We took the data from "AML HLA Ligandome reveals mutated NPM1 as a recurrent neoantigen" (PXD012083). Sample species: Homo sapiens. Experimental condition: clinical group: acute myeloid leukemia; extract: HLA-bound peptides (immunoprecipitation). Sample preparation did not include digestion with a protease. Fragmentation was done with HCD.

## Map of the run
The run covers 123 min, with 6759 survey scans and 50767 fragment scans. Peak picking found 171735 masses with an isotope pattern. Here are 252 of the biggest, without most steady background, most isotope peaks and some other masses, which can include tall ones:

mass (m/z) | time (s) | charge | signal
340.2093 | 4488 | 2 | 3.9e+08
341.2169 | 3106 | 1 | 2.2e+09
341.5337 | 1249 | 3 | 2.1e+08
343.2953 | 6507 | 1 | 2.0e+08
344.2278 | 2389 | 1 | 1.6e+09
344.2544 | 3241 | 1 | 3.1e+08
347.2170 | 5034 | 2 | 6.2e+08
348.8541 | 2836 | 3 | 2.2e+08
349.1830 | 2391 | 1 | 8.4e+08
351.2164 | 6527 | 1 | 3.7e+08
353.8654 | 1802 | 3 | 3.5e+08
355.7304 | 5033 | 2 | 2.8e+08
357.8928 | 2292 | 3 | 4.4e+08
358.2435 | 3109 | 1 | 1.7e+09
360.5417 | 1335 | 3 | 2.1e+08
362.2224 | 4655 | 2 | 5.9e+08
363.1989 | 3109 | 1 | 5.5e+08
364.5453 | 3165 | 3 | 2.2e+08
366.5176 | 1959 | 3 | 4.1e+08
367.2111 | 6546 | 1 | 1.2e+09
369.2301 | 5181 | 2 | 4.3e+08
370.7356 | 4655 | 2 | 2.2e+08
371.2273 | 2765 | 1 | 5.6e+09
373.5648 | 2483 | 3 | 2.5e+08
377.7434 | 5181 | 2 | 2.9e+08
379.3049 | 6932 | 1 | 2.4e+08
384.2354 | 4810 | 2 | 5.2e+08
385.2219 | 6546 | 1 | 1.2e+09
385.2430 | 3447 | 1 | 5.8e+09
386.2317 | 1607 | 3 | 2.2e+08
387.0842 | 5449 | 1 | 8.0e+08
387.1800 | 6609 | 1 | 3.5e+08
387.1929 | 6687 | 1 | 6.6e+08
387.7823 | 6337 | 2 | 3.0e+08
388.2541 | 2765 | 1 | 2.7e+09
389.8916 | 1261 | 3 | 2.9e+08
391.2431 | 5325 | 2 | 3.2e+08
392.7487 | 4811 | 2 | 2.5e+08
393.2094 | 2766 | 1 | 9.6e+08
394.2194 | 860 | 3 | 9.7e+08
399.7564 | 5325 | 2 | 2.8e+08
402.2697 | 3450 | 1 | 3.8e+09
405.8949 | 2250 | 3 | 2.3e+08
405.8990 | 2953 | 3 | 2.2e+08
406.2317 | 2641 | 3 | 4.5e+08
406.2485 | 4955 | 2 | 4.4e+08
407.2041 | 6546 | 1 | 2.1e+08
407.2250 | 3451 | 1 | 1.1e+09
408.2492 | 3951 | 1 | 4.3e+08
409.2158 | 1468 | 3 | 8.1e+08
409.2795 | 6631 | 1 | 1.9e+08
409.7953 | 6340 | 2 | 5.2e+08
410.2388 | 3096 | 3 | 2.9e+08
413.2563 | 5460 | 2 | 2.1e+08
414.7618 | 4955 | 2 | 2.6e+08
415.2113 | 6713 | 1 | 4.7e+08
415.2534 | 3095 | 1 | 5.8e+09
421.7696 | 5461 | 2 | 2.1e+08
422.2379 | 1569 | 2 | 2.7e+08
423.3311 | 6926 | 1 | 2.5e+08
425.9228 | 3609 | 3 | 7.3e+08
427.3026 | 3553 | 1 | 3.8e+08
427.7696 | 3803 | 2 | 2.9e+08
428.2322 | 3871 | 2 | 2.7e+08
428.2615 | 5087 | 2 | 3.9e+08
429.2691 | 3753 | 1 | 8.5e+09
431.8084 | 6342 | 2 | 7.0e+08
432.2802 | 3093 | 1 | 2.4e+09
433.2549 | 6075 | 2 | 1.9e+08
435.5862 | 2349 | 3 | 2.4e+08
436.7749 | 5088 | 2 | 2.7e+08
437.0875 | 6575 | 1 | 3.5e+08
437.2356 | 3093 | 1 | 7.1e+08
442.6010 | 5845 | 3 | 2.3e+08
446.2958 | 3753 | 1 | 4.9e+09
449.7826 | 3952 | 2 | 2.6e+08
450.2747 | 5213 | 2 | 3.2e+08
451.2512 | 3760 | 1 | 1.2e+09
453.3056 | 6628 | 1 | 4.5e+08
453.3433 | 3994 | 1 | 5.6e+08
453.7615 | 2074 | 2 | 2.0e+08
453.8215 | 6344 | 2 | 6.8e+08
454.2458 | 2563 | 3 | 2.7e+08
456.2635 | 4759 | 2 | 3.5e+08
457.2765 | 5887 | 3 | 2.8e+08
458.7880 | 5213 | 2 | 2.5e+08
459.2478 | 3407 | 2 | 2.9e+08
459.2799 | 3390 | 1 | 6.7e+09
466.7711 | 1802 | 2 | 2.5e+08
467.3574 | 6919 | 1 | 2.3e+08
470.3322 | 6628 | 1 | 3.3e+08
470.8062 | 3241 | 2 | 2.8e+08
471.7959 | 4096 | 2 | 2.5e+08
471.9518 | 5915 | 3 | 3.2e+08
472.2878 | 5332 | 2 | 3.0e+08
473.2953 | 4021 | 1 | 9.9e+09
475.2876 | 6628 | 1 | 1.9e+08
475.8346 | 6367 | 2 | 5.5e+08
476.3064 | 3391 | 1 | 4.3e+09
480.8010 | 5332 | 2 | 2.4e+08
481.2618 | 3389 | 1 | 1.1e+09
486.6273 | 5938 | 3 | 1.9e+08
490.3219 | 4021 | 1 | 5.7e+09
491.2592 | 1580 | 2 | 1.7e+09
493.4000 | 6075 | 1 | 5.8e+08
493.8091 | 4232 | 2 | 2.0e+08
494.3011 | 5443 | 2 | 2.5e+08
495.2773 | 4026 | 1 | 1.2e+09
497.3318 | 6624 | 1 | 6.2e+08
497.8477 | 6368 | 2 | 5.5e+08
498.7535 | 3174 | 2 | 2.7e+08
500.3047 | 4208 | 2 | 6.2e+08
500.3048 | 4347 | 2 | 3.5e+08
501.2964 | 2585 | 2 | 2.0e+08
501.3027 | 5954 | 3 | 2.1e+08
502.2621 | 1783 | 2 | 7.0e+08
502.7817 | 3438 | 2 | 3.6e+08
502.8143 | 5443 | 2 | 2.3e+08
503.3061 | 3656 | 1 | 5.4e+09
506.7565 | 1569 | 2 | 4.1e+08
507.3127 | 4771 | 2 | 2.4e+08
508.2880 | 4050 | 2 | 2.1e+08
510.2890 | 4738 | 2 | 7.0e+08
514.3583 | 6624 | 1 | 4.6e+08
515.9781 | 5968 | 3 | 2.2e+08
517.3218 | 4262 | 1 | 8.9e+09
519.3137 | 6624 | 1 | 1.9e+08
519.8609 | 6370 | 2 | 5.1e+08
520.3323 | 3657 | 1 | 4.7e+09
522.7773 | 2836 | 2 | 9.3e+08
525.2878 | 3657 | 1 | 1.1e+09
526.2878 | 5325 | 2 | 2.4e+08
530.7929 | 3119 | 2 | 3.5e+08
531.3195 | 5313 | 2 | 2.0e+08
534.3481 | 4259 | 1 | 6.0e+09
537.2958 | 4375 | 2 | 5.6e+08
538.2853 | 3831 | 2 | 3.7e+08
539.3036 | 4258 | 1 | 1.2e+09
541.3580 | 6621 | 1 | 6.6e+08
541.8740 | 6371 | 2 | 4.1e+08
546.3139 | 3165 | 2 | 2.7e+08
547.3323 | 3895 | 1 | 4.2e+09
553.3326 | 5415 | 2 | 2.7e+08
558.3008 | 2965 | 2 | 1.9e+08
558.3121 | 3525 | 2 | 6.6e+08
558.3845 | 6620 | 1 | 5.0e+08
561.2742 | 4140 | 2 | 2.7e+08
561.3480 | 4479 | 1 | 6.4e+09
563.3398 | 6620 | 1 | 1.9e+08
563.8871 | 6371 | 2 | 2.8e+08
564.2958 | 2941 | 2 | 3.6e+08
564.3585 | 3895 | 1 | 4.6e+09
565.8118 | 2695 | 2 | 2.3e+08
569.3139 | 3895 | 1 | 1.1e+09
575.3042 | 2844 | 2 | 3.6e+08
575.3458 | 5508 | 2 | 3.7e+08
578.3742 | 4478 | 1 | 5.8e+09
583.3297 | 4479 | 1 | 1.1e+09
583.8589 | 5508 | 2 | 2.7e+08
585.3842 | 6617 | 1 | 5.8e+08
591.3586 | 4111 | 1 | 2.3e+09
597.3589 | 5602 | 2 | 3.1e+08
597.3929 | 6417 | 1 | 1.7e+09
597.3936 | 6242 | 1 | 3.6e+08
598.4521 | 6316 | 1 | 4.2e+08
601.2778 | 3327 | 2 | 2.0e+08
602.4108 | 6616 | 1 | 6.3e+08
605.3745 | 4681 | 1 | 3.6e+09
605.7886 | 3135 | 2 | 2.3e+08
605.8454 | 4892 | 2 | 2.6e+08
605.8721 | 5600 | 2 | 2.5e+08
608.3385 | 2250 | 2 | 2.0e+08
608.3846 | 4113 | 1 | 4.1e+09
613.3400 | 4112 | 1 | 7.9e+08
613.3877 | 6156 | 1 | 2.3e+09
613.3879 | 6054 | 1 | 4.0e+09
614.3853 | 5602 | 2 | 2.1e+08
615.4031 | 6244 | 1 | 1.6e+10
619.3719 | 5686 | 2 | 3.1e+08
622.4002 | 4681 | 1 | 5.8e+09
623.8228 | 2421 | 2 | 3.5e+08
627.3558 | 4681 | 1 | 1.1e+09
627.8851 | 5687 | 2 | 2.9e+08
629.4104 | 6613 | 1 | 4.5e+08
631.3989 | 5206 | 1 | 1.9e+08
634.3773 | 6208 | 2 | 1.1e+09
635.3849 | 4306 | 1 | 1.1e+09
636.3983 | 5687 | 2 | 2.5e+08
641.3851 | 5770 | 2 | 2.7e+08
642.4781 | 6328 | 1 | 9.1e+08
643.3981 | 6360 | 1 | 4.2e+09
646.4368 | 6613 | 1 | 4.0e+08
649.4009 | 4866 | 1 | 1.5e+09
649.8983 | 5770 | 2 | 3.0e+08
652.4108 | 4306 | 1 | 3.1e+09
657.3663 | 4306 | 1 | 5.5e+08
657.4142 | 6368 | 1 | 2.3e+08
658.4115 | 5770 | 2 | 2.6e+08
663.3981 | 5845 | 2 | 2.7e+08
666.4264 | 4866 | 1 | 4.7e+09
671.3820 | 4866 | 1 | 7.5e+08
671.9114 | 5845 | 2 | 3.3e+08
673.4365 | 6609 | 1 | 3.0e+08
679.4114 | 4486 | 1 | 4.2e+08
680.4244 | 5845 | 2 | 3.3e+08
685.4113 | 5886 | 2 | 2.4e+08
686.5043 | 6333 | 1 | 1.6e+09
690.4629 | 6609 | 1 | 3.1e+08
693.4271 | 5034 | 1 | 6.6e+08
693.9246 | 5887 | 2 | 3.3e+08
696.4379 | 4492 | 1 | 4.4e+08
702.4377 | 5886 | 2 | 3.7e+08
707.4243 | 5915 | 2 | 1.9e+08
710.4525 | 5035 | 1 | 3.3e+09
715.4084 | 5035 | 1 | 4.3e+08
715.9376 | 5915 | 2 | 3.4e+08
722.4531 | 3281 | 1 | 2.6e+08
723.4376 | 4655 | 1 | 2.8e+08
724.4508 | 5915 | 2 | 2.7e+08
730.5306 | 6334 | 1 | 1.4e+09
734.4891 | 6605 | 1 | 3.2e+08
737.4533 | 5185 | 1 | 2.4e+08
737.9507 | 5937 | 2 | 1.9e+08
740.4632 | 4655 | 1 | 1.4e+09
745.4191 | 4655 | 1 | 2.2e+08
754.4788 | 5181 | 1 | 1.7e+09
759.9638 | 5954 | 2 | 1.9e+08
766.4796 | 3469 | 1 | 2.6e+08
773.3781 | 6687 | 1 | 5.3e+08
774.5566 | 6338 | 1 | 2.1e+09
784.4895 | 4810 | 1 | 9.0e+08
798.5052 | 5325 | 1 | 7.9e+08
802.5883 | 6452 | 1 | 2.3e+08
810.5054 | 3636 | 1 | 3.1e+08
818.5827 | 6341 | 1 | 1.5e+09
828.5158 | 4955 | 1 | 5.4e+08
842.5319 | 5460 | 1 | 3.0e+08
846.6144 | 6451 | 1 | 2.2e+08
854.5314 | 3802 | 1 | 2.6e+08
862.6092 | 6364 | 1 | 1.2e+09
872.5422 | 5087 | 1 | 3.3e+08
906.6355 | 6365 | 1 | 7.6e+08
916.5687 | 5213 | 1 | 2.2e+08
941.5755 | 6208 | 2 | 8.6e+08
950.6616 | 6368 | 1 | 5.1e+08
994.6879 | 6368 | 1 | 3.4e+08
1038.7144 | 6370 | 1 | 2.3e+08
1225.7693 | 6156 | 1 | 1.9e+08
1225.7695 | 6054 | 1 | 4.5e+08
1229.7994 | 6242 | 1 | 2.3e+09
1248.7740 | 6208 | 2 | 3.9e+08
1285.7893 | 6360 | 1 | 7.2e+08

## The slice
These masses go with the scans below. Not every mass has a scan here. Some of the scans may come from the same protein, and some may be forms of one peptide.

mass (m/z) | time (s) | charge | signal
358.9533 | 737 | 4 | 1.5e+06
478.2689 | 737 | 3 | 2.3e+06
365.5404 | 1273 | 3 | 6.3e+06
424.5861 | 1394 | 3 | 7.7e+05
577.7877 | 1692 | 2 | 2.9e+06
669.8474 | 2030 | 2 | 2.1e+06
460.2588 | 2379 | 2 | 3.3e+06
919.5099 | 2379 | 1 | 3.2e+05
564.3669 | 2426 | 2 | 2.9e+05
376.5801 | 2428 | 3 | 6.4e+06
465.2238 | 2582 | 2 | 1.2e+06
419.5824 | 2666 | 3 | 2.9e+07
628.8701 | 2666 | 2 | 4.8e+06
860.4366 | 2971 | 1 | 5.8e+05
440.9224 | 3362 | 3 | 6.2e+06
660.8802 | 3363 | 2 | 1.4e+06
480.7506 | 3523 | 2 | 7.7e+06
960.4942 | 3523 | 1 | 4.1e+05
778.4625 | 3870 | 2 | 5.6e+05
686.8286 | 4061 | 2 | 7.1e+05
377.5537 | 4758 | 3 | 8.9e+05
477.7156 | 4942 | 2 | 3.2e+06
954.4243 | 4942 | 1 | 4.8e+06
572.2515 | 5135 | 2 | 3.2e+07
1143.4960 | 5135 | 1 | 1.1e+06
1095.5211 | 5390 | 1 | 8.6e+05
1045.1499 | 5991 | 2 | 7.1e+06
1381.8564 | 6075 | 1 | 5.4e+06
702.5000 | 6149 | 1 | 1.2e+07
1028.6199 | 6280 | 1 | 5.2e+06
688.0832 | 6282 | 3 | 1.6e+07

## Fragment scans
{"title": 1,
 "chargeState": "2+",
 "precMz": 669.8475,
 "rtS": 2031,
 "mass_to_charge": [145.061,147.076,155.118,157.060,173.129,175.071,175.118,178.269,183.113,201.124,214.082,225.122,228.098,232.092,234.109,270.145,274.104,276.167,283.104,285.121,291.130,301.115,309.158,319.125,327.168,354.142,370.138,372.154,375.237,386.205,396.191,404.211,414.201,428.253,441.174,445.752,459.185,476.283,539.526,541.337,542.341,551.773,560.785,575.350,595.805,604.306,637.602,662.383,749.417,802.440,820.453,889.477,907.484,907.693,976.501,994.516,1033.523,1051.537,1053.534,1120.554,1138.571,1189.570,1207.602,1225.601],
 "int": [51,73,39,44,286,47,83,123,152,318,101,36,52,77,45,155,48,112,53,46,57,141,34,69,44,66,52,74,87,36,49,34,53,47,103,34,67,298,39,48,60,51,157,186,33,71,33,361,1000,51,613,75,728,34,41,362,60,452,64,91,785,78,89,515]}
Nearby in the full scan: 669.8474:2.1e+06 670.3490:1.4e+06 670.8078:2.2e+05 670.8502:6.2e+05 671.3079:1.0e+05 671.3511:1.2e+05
Peak annotations: 175.118 (y1), 276.167 (y2), 375.237 (y3), 476.283 (y4), 575.350 (y5), 662.383 (y6), 749.417 (y7), 820.453 (y8), 907.484 (y9), 994.516 (y10), 1051.537 (y11), 1138.571 (y12), 1225.601 (y13), 201.124 (b2), 802.440 (y8-H2O), 889.477 (y9-H2O), 976.501 (y10-H2O), 1033.523 (y11-H2O), 1120.554 (y12-H2O), 560.785 (y12-H2O 2+), 1207.602 (y13-H2O), 183.113 (b2-H2O), 270.145 (b3-H2O), 327.168 (b4-H2O), 414.201 (b5-H2O), 173.129 (a2), 145.061 (internal SG), 147.076 (internal SS-CO), 157.060 (internal SS-H2O), 175.071 (internal SS), 214.082 (internal SSG-H2O), 232.092 (internal SSG), 319.125 (internal SSGS)
Peptide candidates:
- ISSGSSASSVTVTR, 0.99

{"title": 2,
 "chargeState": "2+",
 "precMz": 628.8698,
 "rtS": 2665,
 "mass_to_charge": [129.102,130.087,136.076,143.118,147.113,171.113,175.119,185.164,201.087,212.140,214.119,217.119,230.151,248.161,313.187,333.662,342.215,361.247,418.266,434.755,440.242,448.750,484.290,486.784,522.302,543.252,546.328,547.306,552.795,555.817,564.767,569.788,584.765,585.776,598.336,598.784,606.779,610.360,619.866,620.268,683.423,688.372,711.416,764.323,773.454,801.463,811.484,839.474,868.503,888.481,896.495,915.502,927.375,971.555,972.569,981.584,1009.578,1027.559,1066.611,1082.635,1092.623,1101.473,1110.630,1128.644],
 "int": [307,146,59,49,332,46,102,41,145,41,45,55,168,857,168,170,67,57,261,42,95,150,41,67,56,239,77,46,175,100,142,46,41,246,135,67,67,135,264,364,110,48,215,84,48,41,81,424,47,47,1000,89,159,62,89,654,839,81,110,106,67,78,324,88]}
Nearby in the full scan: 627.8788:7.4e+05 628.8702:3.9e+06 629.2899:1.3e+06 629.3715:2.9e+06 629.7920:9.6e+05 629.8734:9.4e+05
Peak annotations: 147.113 (y1), 248.161 (y2), 361.247 (y3), 418.266 (y4), 546.328 (y5), 773.454 (y7), 888.481 (y8), 484.290 (b4), 598.336 (b5), 711.416 (b6), 839.474 (b7), 896.495 (b8), 448.750 (b8 2+), 1009.578 (b9), 1110.630 (b10), 555.817 (b10 2+), 129.102 (y1-H2O), 130.087 (y1-NH3), 230.151 (y2-H2O), 1027.559 (y9-NH3), 440.242 (b8-NH3 2+), 1092.623 (b10-H2O), 547.306 (b10-NH3 2+), 185.164 (a2), 683.423 (a6), 811.484 (a7), 868.503 (a8), 981.584 (a9), 1082.635 (a10), 619.866 (prec-H2O 2+), 143.118 (internal GI-CO), 171.113 (internal GI)
Peptide candidates:
- VLRDNIQGITK, 0.99

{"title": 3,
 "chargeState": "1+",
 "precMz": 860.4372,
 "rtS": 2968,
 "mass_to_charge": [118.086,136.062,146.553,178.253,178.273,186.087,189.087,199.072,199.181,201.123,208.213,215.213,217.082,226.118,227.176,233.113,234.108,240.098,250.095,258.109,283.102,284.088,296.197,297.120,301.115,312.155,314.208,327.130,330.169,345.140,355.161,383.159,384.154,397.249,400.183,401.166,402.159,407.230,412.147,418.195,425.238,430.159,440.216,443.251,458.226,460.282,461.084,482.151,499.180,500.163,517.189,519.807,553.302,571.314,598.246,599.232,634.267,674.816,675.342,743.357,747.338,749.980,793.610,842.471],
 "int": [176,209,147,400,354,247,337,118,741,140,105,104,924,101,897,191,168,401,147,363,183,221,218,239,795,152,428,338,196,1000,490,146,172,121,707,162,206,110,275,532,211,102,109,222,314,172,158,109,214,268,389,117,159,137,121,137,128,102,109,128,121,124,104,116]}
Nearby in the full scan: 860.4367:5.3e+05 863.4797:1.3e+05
Peak annotations: 118.086 (y1), 233.113 (y2), 418.195 (y4), 634.267 (y6), 227.176 (b2), 314.208 (b3), 443.251 (b4), 571.314 (b5), 743.357 (b7), 400.183 (y4-H2O), 401.166 (y4-NH3), 425.238 (b4-H2O), 553.302 (b5-H2O), 199.181 (a2), 301.115 (internal QGD), 312.155 (internal LSE-H2O), 327.130 (internal SEQ-H2O), 330.169 (internal LSE), 345.140 (internal SEQ), 402.159 (internal SEQG), 430.159 (internal EQGD), 458.226 (internal LSEQ)
Peptide candidates:
- LLSEQGDV, 0.99

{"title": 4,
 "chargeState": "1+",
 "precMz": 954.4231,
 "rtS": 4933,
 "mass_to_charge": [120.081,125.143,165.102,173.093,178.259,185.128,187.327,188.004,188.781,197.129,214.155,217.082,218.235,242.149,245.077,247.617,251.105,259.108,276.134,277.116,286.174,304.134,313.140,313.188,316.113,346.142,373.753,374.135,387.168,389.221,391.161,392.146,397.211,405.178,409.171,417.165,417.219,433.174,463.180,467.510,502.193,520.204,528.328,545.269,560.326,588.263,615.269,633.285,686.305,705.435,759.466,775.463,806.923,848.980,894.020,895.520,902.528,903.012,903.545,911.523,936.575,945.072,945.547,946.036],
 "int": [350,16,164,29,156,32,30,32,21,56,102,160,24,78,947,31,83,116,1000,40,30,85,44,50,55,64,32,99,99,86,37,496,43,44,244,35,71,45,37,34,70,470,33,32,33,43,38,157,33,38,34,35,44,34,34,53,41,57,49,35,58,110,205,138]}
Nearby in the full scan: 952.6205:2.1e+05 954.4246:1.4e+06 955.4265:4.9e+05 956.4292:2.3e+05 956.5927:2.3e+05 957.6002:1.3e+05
Peak annotations: 251.105 (y2), 245.077 (b2), 392.146 (b3), 520.204 (b4), 633.285 (b5), 304.134 (y3-H2O), 417.219 (y4-H2O), 545.269 (y5-H2O), 502.193 (b4-H2O), 217.082 (a2), 173.093 (internal AT), 185.128 (internal IA), 214.155 (internal QI-CO), 242.149 (internal QI), 259.108 (internal EF-H2O), 276.134 (internal FQ), 277.116 (internal EF), 286.174 (internal IAT), 313.188 (internal QIA), 387.168 (internal EFQ-H2O), 389.221 (internal FQI), 405.178 (internal EFQ), 120.081 (immonium F)
Peptide candidates:
- DEFQIATM, 0.98

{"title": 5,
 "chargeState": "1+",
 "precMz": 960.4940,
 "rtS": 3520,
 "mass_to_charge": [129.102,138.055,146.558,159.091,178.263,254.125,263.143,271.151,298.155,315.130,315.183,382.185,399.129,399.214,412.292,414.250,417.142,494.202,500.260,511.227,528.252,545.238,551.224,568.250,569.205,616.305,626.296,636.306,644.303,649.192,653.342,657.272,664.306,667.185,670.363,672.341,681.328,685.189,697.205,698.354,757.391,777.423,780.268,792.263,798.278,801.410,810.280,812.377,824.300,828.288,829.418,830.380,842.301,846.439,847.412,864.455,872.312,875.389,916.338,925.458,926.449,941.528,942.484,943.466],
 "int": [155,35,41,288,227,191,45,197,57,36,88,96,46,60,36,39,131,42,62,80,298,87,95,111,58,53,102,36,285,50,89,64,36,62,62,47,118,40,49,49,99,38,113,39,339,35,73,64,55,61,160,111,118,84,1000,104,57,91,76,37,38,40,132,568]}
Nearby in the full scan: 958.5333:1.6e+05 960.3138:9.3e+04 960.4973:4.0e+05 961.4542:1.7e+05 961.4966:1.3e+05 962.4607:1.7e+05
Peak annotations: 263.143 (y2), 846.439 (y7), 271.151 (b2), 399.214 (b3), 528.252 (b4), 698.354 (b6), 672.341 (y6-H2O), 829.418 (y7-NH3), 511.227 (b4-NH3), 568.250 (b5-NH3), 681.328 (b6-NH3), 812.377 (b7-NH3), 500.260 (a4), 670.363 (a6), 942.484 (prec-H2O), 943.466 (prec-NH3), 315.130 (internal QEG)
Peptide candidates:
- NRQEGLMI, 0.95
Probable co-eluting peptide: DDWKVIAN, charge 1, m/z 960.48; its peaks: 417.142 (b3), 545.238 (b4), 644.303 (b5), 757.391 (b6)

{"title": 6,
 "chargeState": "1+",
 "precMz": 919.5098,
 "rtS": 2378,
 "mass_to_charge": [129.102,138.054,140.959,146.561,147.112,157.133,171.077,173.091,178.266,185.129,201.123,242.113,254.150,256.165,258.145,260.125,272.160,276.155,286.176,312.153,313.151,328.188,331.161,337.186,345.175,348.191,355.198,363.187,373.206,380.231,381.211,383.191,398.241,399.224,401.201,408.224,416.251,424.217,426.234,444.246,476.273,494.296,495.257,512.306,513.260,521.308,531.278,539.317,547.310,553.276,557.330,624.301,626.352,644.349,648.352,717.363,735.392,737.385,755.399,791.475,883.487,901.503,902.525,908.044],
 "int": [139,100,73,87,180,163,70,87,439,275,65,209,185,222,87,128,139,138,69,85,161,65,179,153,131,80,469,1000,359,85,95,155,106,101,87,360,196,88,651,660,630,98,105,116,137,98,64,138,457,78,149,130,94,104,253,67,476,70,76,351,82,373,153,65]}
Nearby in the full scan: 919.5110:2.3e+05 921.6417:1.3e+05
Peak annotations: 147.112 (y1), 276.155 (y2), 363.187 (y3), 476.273 (y4), 547.310 (y5), 648.352 (y6), 735.392 (y7), 185.129 (b2), 272.160 (b3), 373.206 (b4), 444.246 (b5), 557.330 (b6), 129.102 (y1-H2O), 258.145 (y2-H2O), 345.175 (y3-H2O), 355.198 (b4-H2O), 426.234 (b5-H2O), 539.317 (b6-H2O), 626.352 (b7-H2O), 755.399 (b8-H2O), 157.133 (a2), 416.251 (a5), 901.503 (prec-H2O), 173.091 (internal TA), 201.123 (internal LS), 242.113 (internal STA-H2O), 260.125 (internal STA), 286.176 (internal TAL), 401.201 (internal ALSE)
Peptide candidates:
- ALSTALSEK, 0.99

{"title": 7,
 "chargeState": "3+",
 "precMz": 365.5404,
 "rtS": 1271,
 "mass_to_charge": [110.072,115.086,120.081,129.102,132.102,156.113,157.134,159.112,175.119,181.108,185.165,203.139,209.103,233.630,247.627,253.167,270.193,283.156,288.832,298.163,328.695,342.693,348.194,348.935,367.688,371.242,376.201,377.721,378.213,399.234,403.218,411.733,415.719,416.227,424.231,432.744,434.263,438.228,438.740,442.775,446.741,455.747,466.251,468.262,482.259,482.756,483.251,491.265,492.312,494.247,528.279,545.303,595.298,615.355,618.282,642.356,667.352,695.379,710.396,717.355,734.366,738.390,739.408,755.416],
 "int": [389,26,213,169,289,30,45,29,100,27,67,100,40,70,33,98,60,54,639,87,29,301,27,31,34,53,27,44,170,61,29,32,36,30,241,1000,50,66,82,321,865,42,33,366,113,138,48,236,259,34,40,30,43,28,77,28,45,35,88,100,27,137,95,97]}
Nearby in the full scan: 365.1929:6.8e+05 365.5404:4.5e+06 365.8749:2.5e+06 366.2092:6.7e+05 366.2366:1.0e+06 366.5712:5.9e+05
Peak annotations: 132.102 (y1), 203.139 (y2), 491.265 (y8 2+), 270.193 (b2), 399.234 (b3), 528.279 (b4), 342.693 (b5 2+), 755.416 (b6), 378.213 (b6 2+), 446.741 (b7 2+), 482.259 (b8 2+), 482.756 (y8-NH3 2+), 253.167 (b2-NH3), 667.352 (b5-NH3), 738.390 (b6-NH3), 438.228 (b7-NH3 2+), 371.242 (a3), 494.247 (internal ERAH), 110.072 (immonium H)
Peptide candidates:
- LREERAHAL, 0.99

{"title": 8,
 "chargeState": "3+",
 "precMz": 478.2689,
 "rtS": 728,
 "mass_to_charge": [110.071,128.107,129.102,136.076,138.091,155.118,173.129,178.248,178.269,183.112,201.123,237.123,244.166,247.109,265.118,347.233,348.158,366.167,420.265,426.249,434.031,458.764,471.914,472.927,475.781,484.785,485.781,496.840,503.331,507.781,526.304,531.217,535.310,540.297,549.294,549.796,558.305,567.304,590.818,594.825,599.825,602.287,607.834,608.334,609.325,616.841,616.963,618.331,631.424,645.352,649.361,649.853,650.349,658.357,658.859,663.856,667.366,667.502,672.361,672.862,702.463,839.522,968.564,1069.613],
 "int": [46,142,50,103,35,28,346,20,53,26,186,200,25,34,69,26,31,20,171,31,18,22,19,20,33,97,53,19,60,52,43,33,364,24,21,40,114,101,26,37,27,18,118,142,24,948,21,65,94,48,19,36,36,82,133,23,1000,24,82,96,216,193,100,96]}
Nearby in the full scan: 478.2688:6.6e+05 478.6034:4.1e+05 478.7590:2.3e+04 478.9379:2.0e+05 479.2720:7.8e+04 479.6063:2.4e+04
Peak annotations: 347.233 (y3), 503.331 (y4), 631.424 (y5), 702.463 (y6), 839.522 (y7), 420.265 (y7 2+), 968.564 (y8), 484.785 (y8 2+), 1069.613 (y9), 535.310 (y9 2+), 616.841 (y10 2+), 667.366 (y11 2+), 201.123 (b2), 607.834 (b10 2+), 658.357 (b11 2+), 475.781 (y8-H2O 2+), 526.304 (y9-H2O 2+), 608.334 (y10-NH3 2+), 658.859 (y11-NH3 2+), 183.112 (b2-H2O), 649.361 (b11-H2O 2+), 649.853 (b11-NH3 2+), 173.129 (a2), 237.123 (internal TY-CO), 247.109 (internal TY-H2O), 265.118 (internal TY), 348.158 (internal TYT-H2O), 366.167 (internal TYT), 531.217 (internal YTEH), 110.071 (immonium H), 136.076 (immonium Y)
Peptide candidates:
- VTYTEHAKRKTV, 0.99

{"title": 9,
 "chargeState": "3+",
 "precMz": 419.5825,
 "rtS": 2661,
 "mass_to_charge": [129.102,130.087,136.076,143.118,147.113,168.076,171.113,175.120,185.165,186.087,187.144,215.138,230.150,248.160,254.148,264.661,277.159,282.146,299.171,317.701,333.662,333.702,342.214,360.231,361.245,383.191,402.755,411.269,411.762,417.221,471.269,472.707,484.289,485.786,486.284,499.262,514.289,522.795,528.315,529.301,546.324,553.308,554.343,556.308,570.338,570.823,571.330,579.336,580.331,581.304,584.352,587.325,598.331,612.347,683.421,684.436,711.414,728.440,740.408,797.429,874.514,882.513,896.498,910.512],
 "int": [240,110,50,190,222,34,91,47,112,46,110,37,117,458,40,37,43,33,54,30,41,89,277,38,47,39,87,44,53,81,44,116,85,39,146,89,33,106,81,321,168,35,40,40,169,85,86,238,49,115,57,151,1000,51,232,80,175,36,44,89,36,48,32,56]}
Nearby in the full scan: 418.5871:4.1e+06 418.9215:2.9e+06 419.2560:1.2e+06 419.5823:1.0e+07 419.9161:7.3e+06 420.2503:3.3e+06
Same neutral mass as scan 2, at another charge and at about the same time. Recurring here: scan 2's b4, b5, b6, b8, y1, y2, y3 and y5.
Peak annotations: 147.113 (y1), 248.160 (y2), 361.245 (y3), 546.324 (y5), 522.795 (y9 2+), 579.336 (y10 2+), 484.289 (b4), 598.331 (b5), 711.414 (b6), 896.498 (b8), 129.102 (y1-H2O), 130.087 (y1-NH3), 230.150 (y2-H2O), 528.315 (y5-H2O), 529.301 (y5-NH3), 264.661 (y5-H2O 2+), 570.823 (y10-NH3 2+), 581.304 (b5-NH3), 185.165 (a2), 570.338 (a5), 683.421 (a6), 143.118 (internal GI-CO), 171.113 (internal GI), 186.087 (internal QG), 187.144 (internal IT-CO), 215.138 (internal IT), 299.171 (internal IQG), 499.262 (internal LRDN), 571.330 (y10-NH3 2+ 13C)
Peptide candidates:
- VLRDNIQGITK, 0.99

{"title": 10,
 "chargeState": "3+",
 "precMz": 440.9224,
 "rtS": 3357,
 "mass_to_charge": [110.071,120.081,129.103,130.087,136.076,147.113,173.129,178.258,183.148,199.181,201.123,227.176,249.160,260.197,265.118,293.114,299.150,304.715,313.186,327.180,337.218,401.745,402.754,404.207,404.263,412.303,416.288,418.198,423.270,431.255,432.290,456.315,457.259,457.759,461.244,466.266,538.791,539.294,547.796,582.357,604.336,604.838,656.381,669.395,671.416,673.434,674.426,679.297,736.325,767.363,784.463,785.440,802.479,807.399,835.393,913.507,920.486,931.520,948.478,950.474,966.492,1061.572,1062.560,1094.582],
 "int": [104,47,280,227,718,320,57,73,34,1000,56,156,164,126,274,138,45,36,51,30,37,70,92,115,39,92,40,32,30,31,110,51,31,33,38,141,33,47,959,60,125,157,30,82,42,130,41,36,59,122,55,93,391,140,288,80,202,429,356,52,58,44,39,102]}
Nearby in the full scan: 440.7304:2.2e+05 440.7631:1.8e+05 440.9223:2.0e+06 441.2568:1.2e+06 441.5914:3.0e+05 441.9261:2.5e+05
Peak annotations: 147.113 (y1), 260.197 (y2), 416.288 (y4), 673.434 (y6), 337.218 (y6 2+), 802.479 (y7), 401.745 (y7 2+), 931.520 (y8), 466.266 (y8 2+), 1094.582 (y9), 547.796 (y9 2+), 604.336 (y10 2+), 227.176 (b2), 1061.572 (b9), 129.103 (y1-H2O), 130.087 (y1-NH3), 784.463 (y7-H2O), 785.440 (y7-NH3), 913.507 (y8-H2O), 457.259 (y8-H2O 2+), 457.759 (y8-NH3 2+), 538.791 (y9-H2O 2+), 199.181 (a2), 265.118 (internal YE-CO), 293.114 (internal YE), 136.076 (immonium Y), 604.838 (y10 2+ 13C)
Peptide candidates:
- LIYEETRGVLK, 0.99

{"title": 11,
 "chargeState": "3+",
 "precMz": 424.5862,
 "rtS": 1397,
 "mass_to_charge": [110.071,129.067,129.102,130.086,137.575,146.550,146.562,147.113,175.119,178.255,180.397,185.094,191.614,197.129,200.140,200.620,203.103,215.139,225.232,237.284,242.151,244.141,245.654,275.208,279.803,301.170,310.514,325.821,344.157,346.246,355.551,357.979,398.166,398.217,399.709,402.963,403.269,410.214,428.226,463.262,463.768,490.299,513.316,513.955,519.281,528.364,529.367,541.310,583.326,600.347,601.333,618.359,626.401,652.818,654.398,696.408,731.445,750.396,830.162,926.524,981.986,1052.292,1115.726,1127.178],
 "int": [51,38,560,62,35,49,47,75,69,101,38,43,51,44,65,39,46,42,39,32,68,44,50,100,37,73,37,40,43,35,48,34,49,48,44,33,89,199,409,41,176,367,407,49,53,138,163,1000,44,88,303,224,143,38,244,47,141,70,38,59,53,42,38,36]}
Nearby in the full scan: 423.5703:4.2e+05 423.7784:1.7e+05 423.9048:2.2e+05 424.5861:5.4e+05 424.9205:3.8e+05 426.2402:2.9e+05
Peak annotations: 147.113 (y1), 275.208 (y2), 346.246 (y3), 403.269 (y4), 490.299 (y5), 245.654 (y5 2+), 618.359 (y6), 731.445 (y7), 244.141 (b2), 428.226 (b4), 541.310 (b5), 654.398 (b6), 129.102 (y1-H2O), 130.086 (y1-NH3), 600.347 (y6-H2O), 601.333 (y6-NH3), 301.170 (y6-NH3 2+), 410.214 (b4-H2O), 513.316 (a5), 626.401 (a6), 129.067 (internal GA), 185.094 (internal SP), 200.140 (internal AK), 242.151 (internal LQ), 344.157 (internal QSGA)
Peptide candidates:
- RSPSLLQSGAKK, 0.99

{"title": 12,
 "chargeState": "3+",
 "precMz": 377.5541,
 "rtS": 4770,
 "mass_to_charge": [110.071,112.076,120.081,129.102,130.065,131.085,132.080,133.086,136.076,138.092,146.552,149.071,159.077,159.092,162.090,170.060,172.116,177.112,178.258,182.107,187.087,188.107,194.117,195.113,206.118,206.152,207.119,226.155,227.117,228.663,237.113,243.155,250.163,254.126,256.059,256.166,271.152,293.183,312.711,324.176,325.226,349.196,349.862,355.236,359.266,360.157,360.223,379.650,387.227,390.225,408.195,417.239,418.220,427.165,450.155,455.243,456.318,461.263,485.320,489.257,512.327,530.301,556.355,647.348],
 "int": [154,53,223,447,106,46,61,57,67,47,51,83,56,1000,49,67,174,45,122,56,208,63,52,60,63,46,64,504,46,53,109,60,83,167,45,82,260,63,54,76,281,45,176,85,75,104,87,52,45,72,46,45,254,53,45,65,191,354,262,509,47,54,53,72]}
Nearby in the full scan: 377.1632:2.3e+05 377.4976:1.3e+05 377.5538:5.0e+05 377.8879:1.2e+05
Peak annotations: 359.266 (y3), 456.318 (y4), 228.663 (y4 2+), 271.152 (b2), 418.220 (b3), 489.257 (b4), 254.126 (b2-NH3), 243.155 (a2), 390.225 (a3), 461.263 (a4), 325.226 (internal PKV), 120.081 (immonium F), 159.092 (immonium W)
Peptide candidates:
- NRFAWPKVL, 0.99

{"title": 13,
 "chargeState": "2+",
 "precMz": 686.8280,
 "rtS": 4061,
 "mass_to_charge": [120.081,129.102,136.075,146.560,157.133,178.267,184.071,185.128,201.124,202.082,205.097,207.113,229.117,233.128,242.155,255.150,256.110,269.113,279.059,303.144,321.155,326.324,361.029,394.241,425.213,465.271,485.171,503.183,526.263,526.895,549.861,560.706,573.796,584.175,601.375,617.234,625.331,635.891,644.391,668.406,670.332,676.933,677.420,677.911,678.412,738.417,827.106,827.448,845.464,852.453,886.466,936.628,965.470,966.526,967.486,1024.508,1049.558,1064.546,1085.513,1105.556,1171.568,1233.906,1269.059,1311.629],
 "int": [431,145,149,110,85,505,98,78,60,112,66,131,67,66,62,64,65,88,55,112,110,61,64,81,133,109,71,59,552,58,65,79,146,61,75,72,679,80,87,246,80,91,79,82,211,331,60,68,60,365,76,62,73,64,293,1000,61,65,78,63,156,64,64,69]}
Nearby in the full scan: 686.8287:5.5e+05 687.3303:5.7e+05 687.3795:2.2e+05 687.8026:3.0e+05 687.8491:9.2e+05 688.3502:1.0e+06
Peak annotations: 269.113 (y2), 425.213 (y3), 526.263 (y4), 625.331 (y5), 738.417 (y6), 852.453 (y7), 967.486 (y8), 1024.508 (y9), 1171.568 (y10), 202.082 (b3), 184.071 (b3-H2O), 503.183 (b6-H2O), 617.234 (b7-H2O), 201.124 (internal VT), 205.097 (internal FG), 120.081 (immonium F), 136.075 (immonium Y)
Peptide candidates:
- GGSFGDNLVTRSY, 0.99

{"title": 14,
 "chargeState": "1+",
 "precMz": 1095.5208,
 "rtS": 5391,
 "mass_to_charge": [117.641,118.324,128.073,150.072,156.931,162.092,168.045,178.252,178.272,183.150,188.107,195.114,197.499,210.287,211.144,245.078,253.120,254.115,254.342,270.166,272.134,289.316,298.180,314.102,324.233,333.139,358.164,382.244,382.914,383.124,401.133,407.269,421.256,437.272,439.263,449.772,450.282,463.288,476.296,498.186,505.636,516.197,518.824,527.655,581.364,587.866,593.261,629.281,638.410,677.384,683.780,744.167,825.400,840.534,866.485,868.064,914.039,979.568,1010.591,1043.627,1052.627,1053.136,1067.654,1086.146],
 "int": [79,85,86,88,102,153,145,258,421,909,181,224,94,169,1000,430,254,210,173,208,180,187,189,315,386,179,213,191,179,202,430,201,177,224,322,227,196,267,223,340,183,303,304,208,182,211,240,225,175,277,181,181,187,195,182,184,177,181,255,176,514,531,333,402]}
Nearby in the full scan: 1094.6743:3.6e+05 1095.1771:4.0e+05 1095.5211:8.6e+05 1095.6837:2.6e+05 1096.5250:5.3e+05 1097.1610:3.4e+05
Peak annotations: 253.120 (y2), 677.384 (y6), 245.078 (b2), 516.197 (b5), 629.281 (b6), 498.186 (b5-H2O), 825.400 (b8-H2O)
Peptide candidates:
- DESSPILTSF, 0.90

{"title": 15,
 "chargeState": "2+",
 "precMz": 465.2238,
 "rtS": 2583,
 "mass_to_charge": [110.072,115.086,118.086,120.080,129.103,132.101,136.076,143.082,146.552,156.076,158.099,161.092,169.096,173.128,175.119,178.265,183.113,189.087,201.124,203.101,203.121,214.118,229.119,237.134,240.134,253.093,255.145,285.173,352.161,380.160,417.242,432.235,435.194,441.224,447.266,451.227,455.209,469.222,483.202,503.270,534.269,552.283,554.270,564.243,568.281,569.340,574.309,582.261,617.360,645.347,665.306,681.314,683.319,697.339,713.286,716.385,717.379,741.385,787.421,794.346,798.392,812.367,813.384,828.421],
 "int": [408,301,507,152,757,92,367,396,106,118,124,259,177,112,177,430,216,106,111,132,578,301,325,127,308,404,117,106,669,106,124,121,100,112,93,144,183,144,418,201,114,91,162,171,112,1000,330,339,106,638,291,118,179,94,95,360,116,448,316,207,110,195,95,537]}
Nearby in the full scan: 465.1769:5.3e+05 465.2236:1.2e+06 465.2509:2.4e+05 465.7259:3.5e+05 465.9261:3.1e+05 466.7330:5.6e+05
Peak annotations: 118.086 (y1), 798.392 (y7), 483.202 (b4), 582.261 (b5), 683.319 (b6), 812.367 (b7), 229.119 (y2-H2O), 681.314 (y6-H2O), 665.306 (b6-H2O), 794.346 (b7-H2O), 203.121 (a2), 455.209 (a4), 352.161 (internal VDH), 451.227 (internal VDHV), 110.072 (immonium H)
Peptide candidates:
- MVDHVTEV, 0.98

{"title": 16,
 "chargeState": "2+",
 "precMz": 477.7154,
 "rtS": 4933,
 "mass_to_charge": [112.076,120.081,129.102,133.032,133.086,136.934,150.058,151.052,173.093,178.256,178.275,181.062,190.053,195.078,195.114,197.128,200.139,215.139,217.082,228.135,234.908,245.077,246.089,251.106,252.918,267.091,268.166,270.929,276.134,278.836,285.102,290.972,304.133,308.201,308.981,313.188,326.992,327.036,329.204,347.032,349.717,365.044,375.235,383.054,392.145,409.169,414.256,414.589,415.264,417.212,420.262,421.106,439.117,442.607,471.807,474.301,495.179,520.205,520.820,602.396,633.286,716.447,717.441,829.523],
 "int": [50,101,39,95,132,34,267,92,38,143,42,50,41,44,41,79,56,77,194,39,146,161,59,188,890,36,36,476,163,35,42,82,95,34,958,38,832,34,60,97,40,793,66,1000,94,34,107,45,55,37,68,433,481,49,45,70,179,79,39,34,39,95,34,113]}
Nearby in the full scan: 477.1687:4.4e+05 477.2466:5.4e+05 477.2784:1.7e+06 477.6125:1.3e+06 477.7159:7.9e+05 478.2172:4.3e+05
The same neutral mass as scan 4, at another charge and at about the same time. Recurring here: scan 4's b2, b3, b4, b5 and y2.
Peak annotations: 150.058 (y1), 251.106 (y2), 245.077 (b2), 392.145 (b3), 520.205 (b4), 633.286 (b5), 304.133 (y3-H2O), 417.212 (y4-H2O), 217.082 (a2), 120.081 (immonium F)
Peptide candidates:
- DEFQIATM, 0.90
Probable co-eluting peptide: ELMNILNKVVTR, charge 3, m/z 477.28; its peaks: 375.235 (y3), 474.301 (y4), 602.396 (y5), 716.447 (y6), 829.523 (y7)

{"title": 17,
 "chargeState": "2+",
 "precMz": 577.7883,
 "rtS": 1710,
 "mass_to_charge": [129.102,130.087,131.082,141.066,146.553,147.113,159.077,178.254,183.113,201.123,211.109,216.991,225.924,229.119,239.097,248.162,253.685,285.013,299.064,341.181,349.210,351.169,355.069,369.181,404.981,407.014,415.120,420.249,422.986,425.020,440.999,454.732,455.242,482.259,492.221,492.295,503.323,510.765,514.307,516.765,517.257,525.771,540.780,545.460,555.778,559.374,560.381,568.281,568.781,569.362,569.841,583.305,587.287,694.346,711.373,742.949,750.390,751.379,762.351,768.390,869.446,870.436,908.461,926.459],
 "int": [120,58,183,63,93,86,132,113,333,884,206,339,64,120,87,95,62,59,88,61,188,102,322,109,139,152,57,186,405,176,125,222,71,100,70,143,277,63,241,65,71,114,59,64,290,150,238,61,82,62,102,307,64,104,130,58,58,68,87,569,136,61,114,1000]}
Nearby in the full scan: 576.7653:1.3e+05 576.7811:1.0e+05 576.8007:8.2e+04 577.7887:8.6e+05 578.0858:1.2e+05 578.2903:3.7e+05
Peak annotations: 147.113 (y1), 248.162 (y2), 349.210 (y3), 420.249 (y4), 583.305 (y5), 711.373 (y6), 768.390 (y7), 869.446 (y8), 926.459 (y9), 229.119 (b2), 129.102 (y1-H2O), 130.087 (y1-NH3), 694.346 (y6-NH3), 750.390 (y7-H2O), 908.461 (y9-H2O), 454.732 (y9-H2O 2+), 211.109 (b2-H2O), 369.181 (b4-H2O), 201.123 (a2), 568.781 (prec-H2O 2+), 131.082 (internal GT-CO), 141.066 (internal GT-H2O), 159.077 (internal GT)
Peptide candidates:
- EVGTGQYATTK, 0.99

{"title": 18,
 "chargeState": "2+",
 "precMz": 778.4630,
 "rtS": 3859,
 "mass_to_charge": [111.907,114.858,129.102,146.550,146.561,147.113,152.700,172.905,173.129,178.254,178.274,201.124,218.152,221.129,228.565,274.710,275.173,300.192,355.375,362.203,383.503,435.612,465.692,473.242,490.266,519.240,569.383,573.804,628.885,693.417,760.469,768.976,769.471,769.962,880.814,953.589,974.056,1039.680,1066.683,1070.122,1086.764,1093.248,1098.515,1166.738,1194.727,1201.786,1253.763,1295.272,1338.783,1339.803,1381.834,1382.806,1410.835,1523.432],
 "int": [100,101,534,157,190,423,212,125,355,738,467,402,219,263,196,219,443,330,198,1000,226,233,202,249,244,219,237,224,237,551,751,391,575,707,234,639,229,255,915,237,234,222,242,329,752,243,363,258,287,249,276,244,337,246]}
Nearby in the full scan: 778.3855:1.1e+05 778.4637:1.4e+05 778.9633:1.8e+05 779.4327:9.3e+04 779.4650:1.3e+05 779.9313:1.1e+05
Peak annotations: 147.113 (y1), 218.152 (y2), 275.173 (y3), 362.203 (y4), 490.266 (y5), 628.885 (y12 2+), 201.124 (b2), 300.192 (b3), 569.383 (b5), 953.589 (b9), 1066.683 (b10), 1194.727 (b11), 1338.783 (b13), 129.102 (y1-H2O), 473.242 (y5-NH3), 173.129 (a2), 1166.738 (a11), 769.471 (prec-H2O 2+), 769.962 (prec-NH3 2+)
Peptide candidates:
- SLVIRSPSLLQSGAK, 0.99

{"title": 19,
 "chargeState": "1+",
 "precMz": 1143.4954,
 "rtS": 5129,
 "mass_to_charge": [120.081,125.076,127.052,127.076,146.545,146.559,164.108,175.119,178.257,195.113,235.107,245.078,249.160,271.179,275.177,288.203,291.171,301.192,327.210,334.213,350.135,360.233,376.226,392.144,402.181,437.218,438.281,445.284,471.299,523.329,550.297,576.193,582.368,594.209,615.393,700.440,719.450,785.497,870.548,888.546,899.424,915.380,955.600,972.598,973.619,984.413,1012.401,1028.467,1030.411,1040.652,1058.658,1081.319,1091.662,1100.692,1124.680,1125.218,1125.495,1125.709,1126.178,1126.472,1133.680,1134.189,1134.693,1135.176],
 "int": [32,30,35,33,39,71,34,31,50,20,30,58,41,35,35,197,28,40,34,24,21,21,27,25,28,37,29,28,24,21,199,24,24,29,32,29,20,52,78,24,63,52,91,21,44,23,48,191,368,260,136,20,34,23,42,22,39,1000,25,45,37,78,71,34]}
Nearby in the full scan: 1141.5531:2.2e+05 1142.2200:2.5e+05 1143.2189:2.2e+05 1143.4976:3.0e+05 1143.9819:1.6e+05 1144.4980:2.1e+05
Peak annotations: 288.203 (y2), 550.297 (y4), 899.424 (y7), 1028.467 (y8), 245.078 (b2), 392.144 (b3), 594.209 (b5), 1012.401 (b8), 576.193 (b5-H2O), 1125.495 (prec-H2O), 1126.472 (prec-NH3), 350.135 (internal FSD), 120.081 (immonium F)
Peptide candidates:
- DEFSDFDRL, 0.99

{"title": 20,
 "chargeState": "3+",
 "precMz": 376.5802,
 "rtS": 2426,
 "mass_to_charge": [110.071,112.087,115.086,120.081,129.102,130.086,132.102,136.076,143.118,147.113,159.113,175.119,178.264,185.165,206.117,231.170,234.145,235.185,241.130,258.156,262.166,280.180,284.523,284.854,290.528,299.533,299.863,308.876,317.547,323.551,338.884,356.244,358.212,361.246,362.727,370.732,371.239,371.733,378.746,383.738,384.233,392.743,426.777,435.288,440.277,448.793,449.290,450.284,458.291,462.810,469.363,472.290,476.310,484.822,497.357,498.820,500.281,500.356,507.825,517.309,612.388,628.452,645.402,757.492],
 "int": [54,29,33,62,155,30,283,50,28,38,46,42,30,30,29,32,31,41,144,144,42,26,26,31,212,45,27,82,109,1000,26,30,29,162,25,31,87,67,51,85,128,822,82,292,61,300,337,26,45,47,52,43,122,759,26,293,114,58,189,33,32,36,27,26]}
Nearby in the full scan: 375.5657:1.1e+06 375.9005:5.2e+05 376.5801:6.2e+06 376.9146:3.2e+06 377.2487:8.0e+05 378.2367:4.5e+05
Peak annotations: 132.102 (y1), 231.170 (y2), 500.356 (y4), 628.452 (y5), 757.492 (y6), 258.156 (b2), 371.239 (b3), 500.281 (b4), 392.743 (b6 2+), 449.290 (b7 2+), 498.820 (b8 2+), 241.130 (b2-NH3), 383.738 (b6-H2O 2+), 384.233 (b6-NH3 2+), 440.277 (b7-H2O 2+), 472.290 (a4), 497.357 (internal KRIV), 112.087 (immonium R-NH3)
Peptide candidates:
- TRIEKRIVI, 0.99

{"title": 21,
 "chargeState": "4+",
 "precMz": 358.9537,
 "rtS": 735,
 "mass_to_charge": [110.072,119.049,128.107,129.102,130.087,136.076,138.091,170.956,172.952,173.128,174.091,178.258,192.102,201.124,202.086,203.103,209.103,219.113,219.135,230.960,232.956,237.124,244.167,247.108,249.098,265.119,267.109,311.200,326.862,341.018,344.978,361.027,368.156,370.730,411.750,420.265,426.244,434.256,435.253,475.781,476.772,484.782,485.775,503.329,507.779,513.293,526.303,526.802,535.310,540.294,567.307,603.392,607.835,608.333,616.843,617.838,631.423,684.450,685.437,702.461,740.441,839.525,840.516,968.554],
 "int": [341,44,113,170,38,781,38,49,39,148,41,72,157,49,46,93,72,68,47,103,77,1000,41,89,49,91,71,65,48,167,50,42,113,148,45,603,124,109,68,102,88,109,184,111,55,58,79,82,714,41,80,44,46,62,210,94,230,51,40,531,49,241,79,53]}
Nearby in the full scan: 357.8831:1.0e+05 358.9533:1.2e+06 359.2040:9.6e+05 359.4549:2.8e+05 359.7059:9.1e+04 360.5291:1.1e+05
Same neutral mass as scan 8, in a different charge state and at about the same time. Shared peaks include scan 8's y5, y6, y7, y7 2+, y8, y8 2+, y9 2+ and y10 2+.
Peak annotations: 219.135 (y2), 503.329 (y4), 631.423 (y5), 702.461 (y6), 839.525 (y7), 420.265 (y7 2+), 968.554 (y8), 484.782 (y8 2+), 535.310 (y9 2+), 616.843 (y10 2+), 201.124 (b2), 607.835 (b10 2+), 684.450 (y6-H2O), 685.437 (y6-NH3), 411.750 (y7-NH3 2+), 475.781 (y8-H2O 2+), 526.303 (y9-H2O 2+), 526.802 (y9-NH3 2+), 608.333 (y10-NH3 2+), 173.128 (a2), 209.103 (internal HA), 237.124 (internal TY-CO), 247.108 (internal TY-H2O), 249.098 (internal EH-H2O), 265.119 (internal TY), 267.109 (internal EH), 368.156 (internal TEH), 110.072 (immonium H), 136.076 (immonium Y)
Peptide candidates:
- VTYTEHAKRKTV, 0.99

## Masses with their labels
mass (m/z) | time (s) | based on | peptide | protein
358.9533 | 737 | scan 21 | VTYTEHAKRKTV | H4C1
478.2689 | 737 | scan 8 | VTYTEHAKRKTV | H4C1
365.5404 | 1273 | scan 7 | LREERAHAL | EPN1
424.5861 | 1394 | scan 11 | RSPSLLQSGAKK | MYBBP1A
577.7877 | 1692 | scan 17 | EVGTGQYATTK | EPB41L3
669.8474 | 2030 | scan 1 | ISSGSSASSVTVTR | LMNA
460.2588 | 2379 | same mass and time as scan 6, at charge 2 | ALSTALSEK | LMNA
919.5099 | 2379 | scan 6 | ALSTALSEK | LMNA
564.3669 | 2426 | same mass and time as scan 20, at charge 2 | TRIEKRIVI | EPB41L3 (or a close relative)
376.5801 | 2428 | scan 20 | TRIEKRIVI | EPB41L3 (or a close relative)
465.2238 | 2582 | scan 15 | MVDHVTEV | SRA1
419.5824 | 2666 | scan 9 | VLRDNIQGITK | H4C1
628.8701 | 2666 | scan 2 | VLRDNIQGITK | H4C1
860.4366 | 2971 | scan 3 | LLSEQGDV | STK26 (or a close relative)
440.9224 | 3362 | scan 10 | LIYEETRGVLK | H4C1
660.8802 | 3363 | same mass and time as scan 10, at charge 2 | LIYEETRGVLK | H4C1
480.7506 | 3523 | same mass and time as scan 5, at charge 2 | NRQEGLMI | PLEK
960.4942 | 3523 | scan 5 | NRQEGLMI | PLEK
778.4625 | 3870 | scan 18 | SLVIRSPSLLQSGAK | MYBBP1A
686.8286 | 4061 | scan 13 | GGSFGDNLVTRSY | LMNA
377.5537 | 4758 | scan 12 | NRFAWPKVL | EPB41L3
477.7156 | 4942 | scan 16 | DEFQIATM | STK26
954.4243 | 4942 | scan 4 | DEFQIATM | STK26
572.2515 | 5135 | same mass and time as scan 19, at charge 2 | DEFSDFDRL | EPN1
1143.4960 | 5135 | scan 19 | DEFSDFDRL | EPN1
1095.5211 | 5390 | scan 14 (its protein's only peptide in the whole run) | DESSPILTSF | PIK3C3 (rests on one peptide)
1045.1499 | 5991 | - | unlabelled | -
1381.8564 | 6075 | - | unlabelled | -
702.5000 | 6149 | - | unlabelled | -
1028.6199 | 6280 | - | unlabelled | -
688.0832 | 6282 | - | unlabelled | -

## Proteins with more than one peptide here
- Scans 1, 6 and 13: 3 peptides of Prelamin-A/C (LMNA, P02545). These scans cover residues 147-155, 611-624 and 634-646 of its 664 residues.
- Scans 2, 8, 9, 10 and 21: 3 peptides of Histone H4 (H4C1, P62805). These scans cover residues 22-32, 50-60 and 71-82 of its 103 residues.
- Scans 3, 4 and 16: 2 peptides of Serine/threonine-protein kinase 26 (STK26, Q9P289). These scans cover residues 117-124 and 151-158 of its 416 residues. 1 of the peptides could also come from a close relative.
- Scans 7 and 19: 2 peptides of Epsin-1 (EPN1, Q9Y6I3). These scans cover residues 140-148 and 402-410 of its 576 residues.
- Scans 11 and 18: 2 peptides of Myb-binding protein 1A (MYBBP1A, Q9BQG0). These scans cover residues 1303-1318 of its 1328 residues.
- Scans 12, 17 and 20: 3 peptides of Band 4.1-like protein 3 (EPB41L3, Q9Y2J2). These scans cover residues 330-338, 447-457 and 1033-1041 of its 1087 residues. 1 of the peptides could also come from a close relative.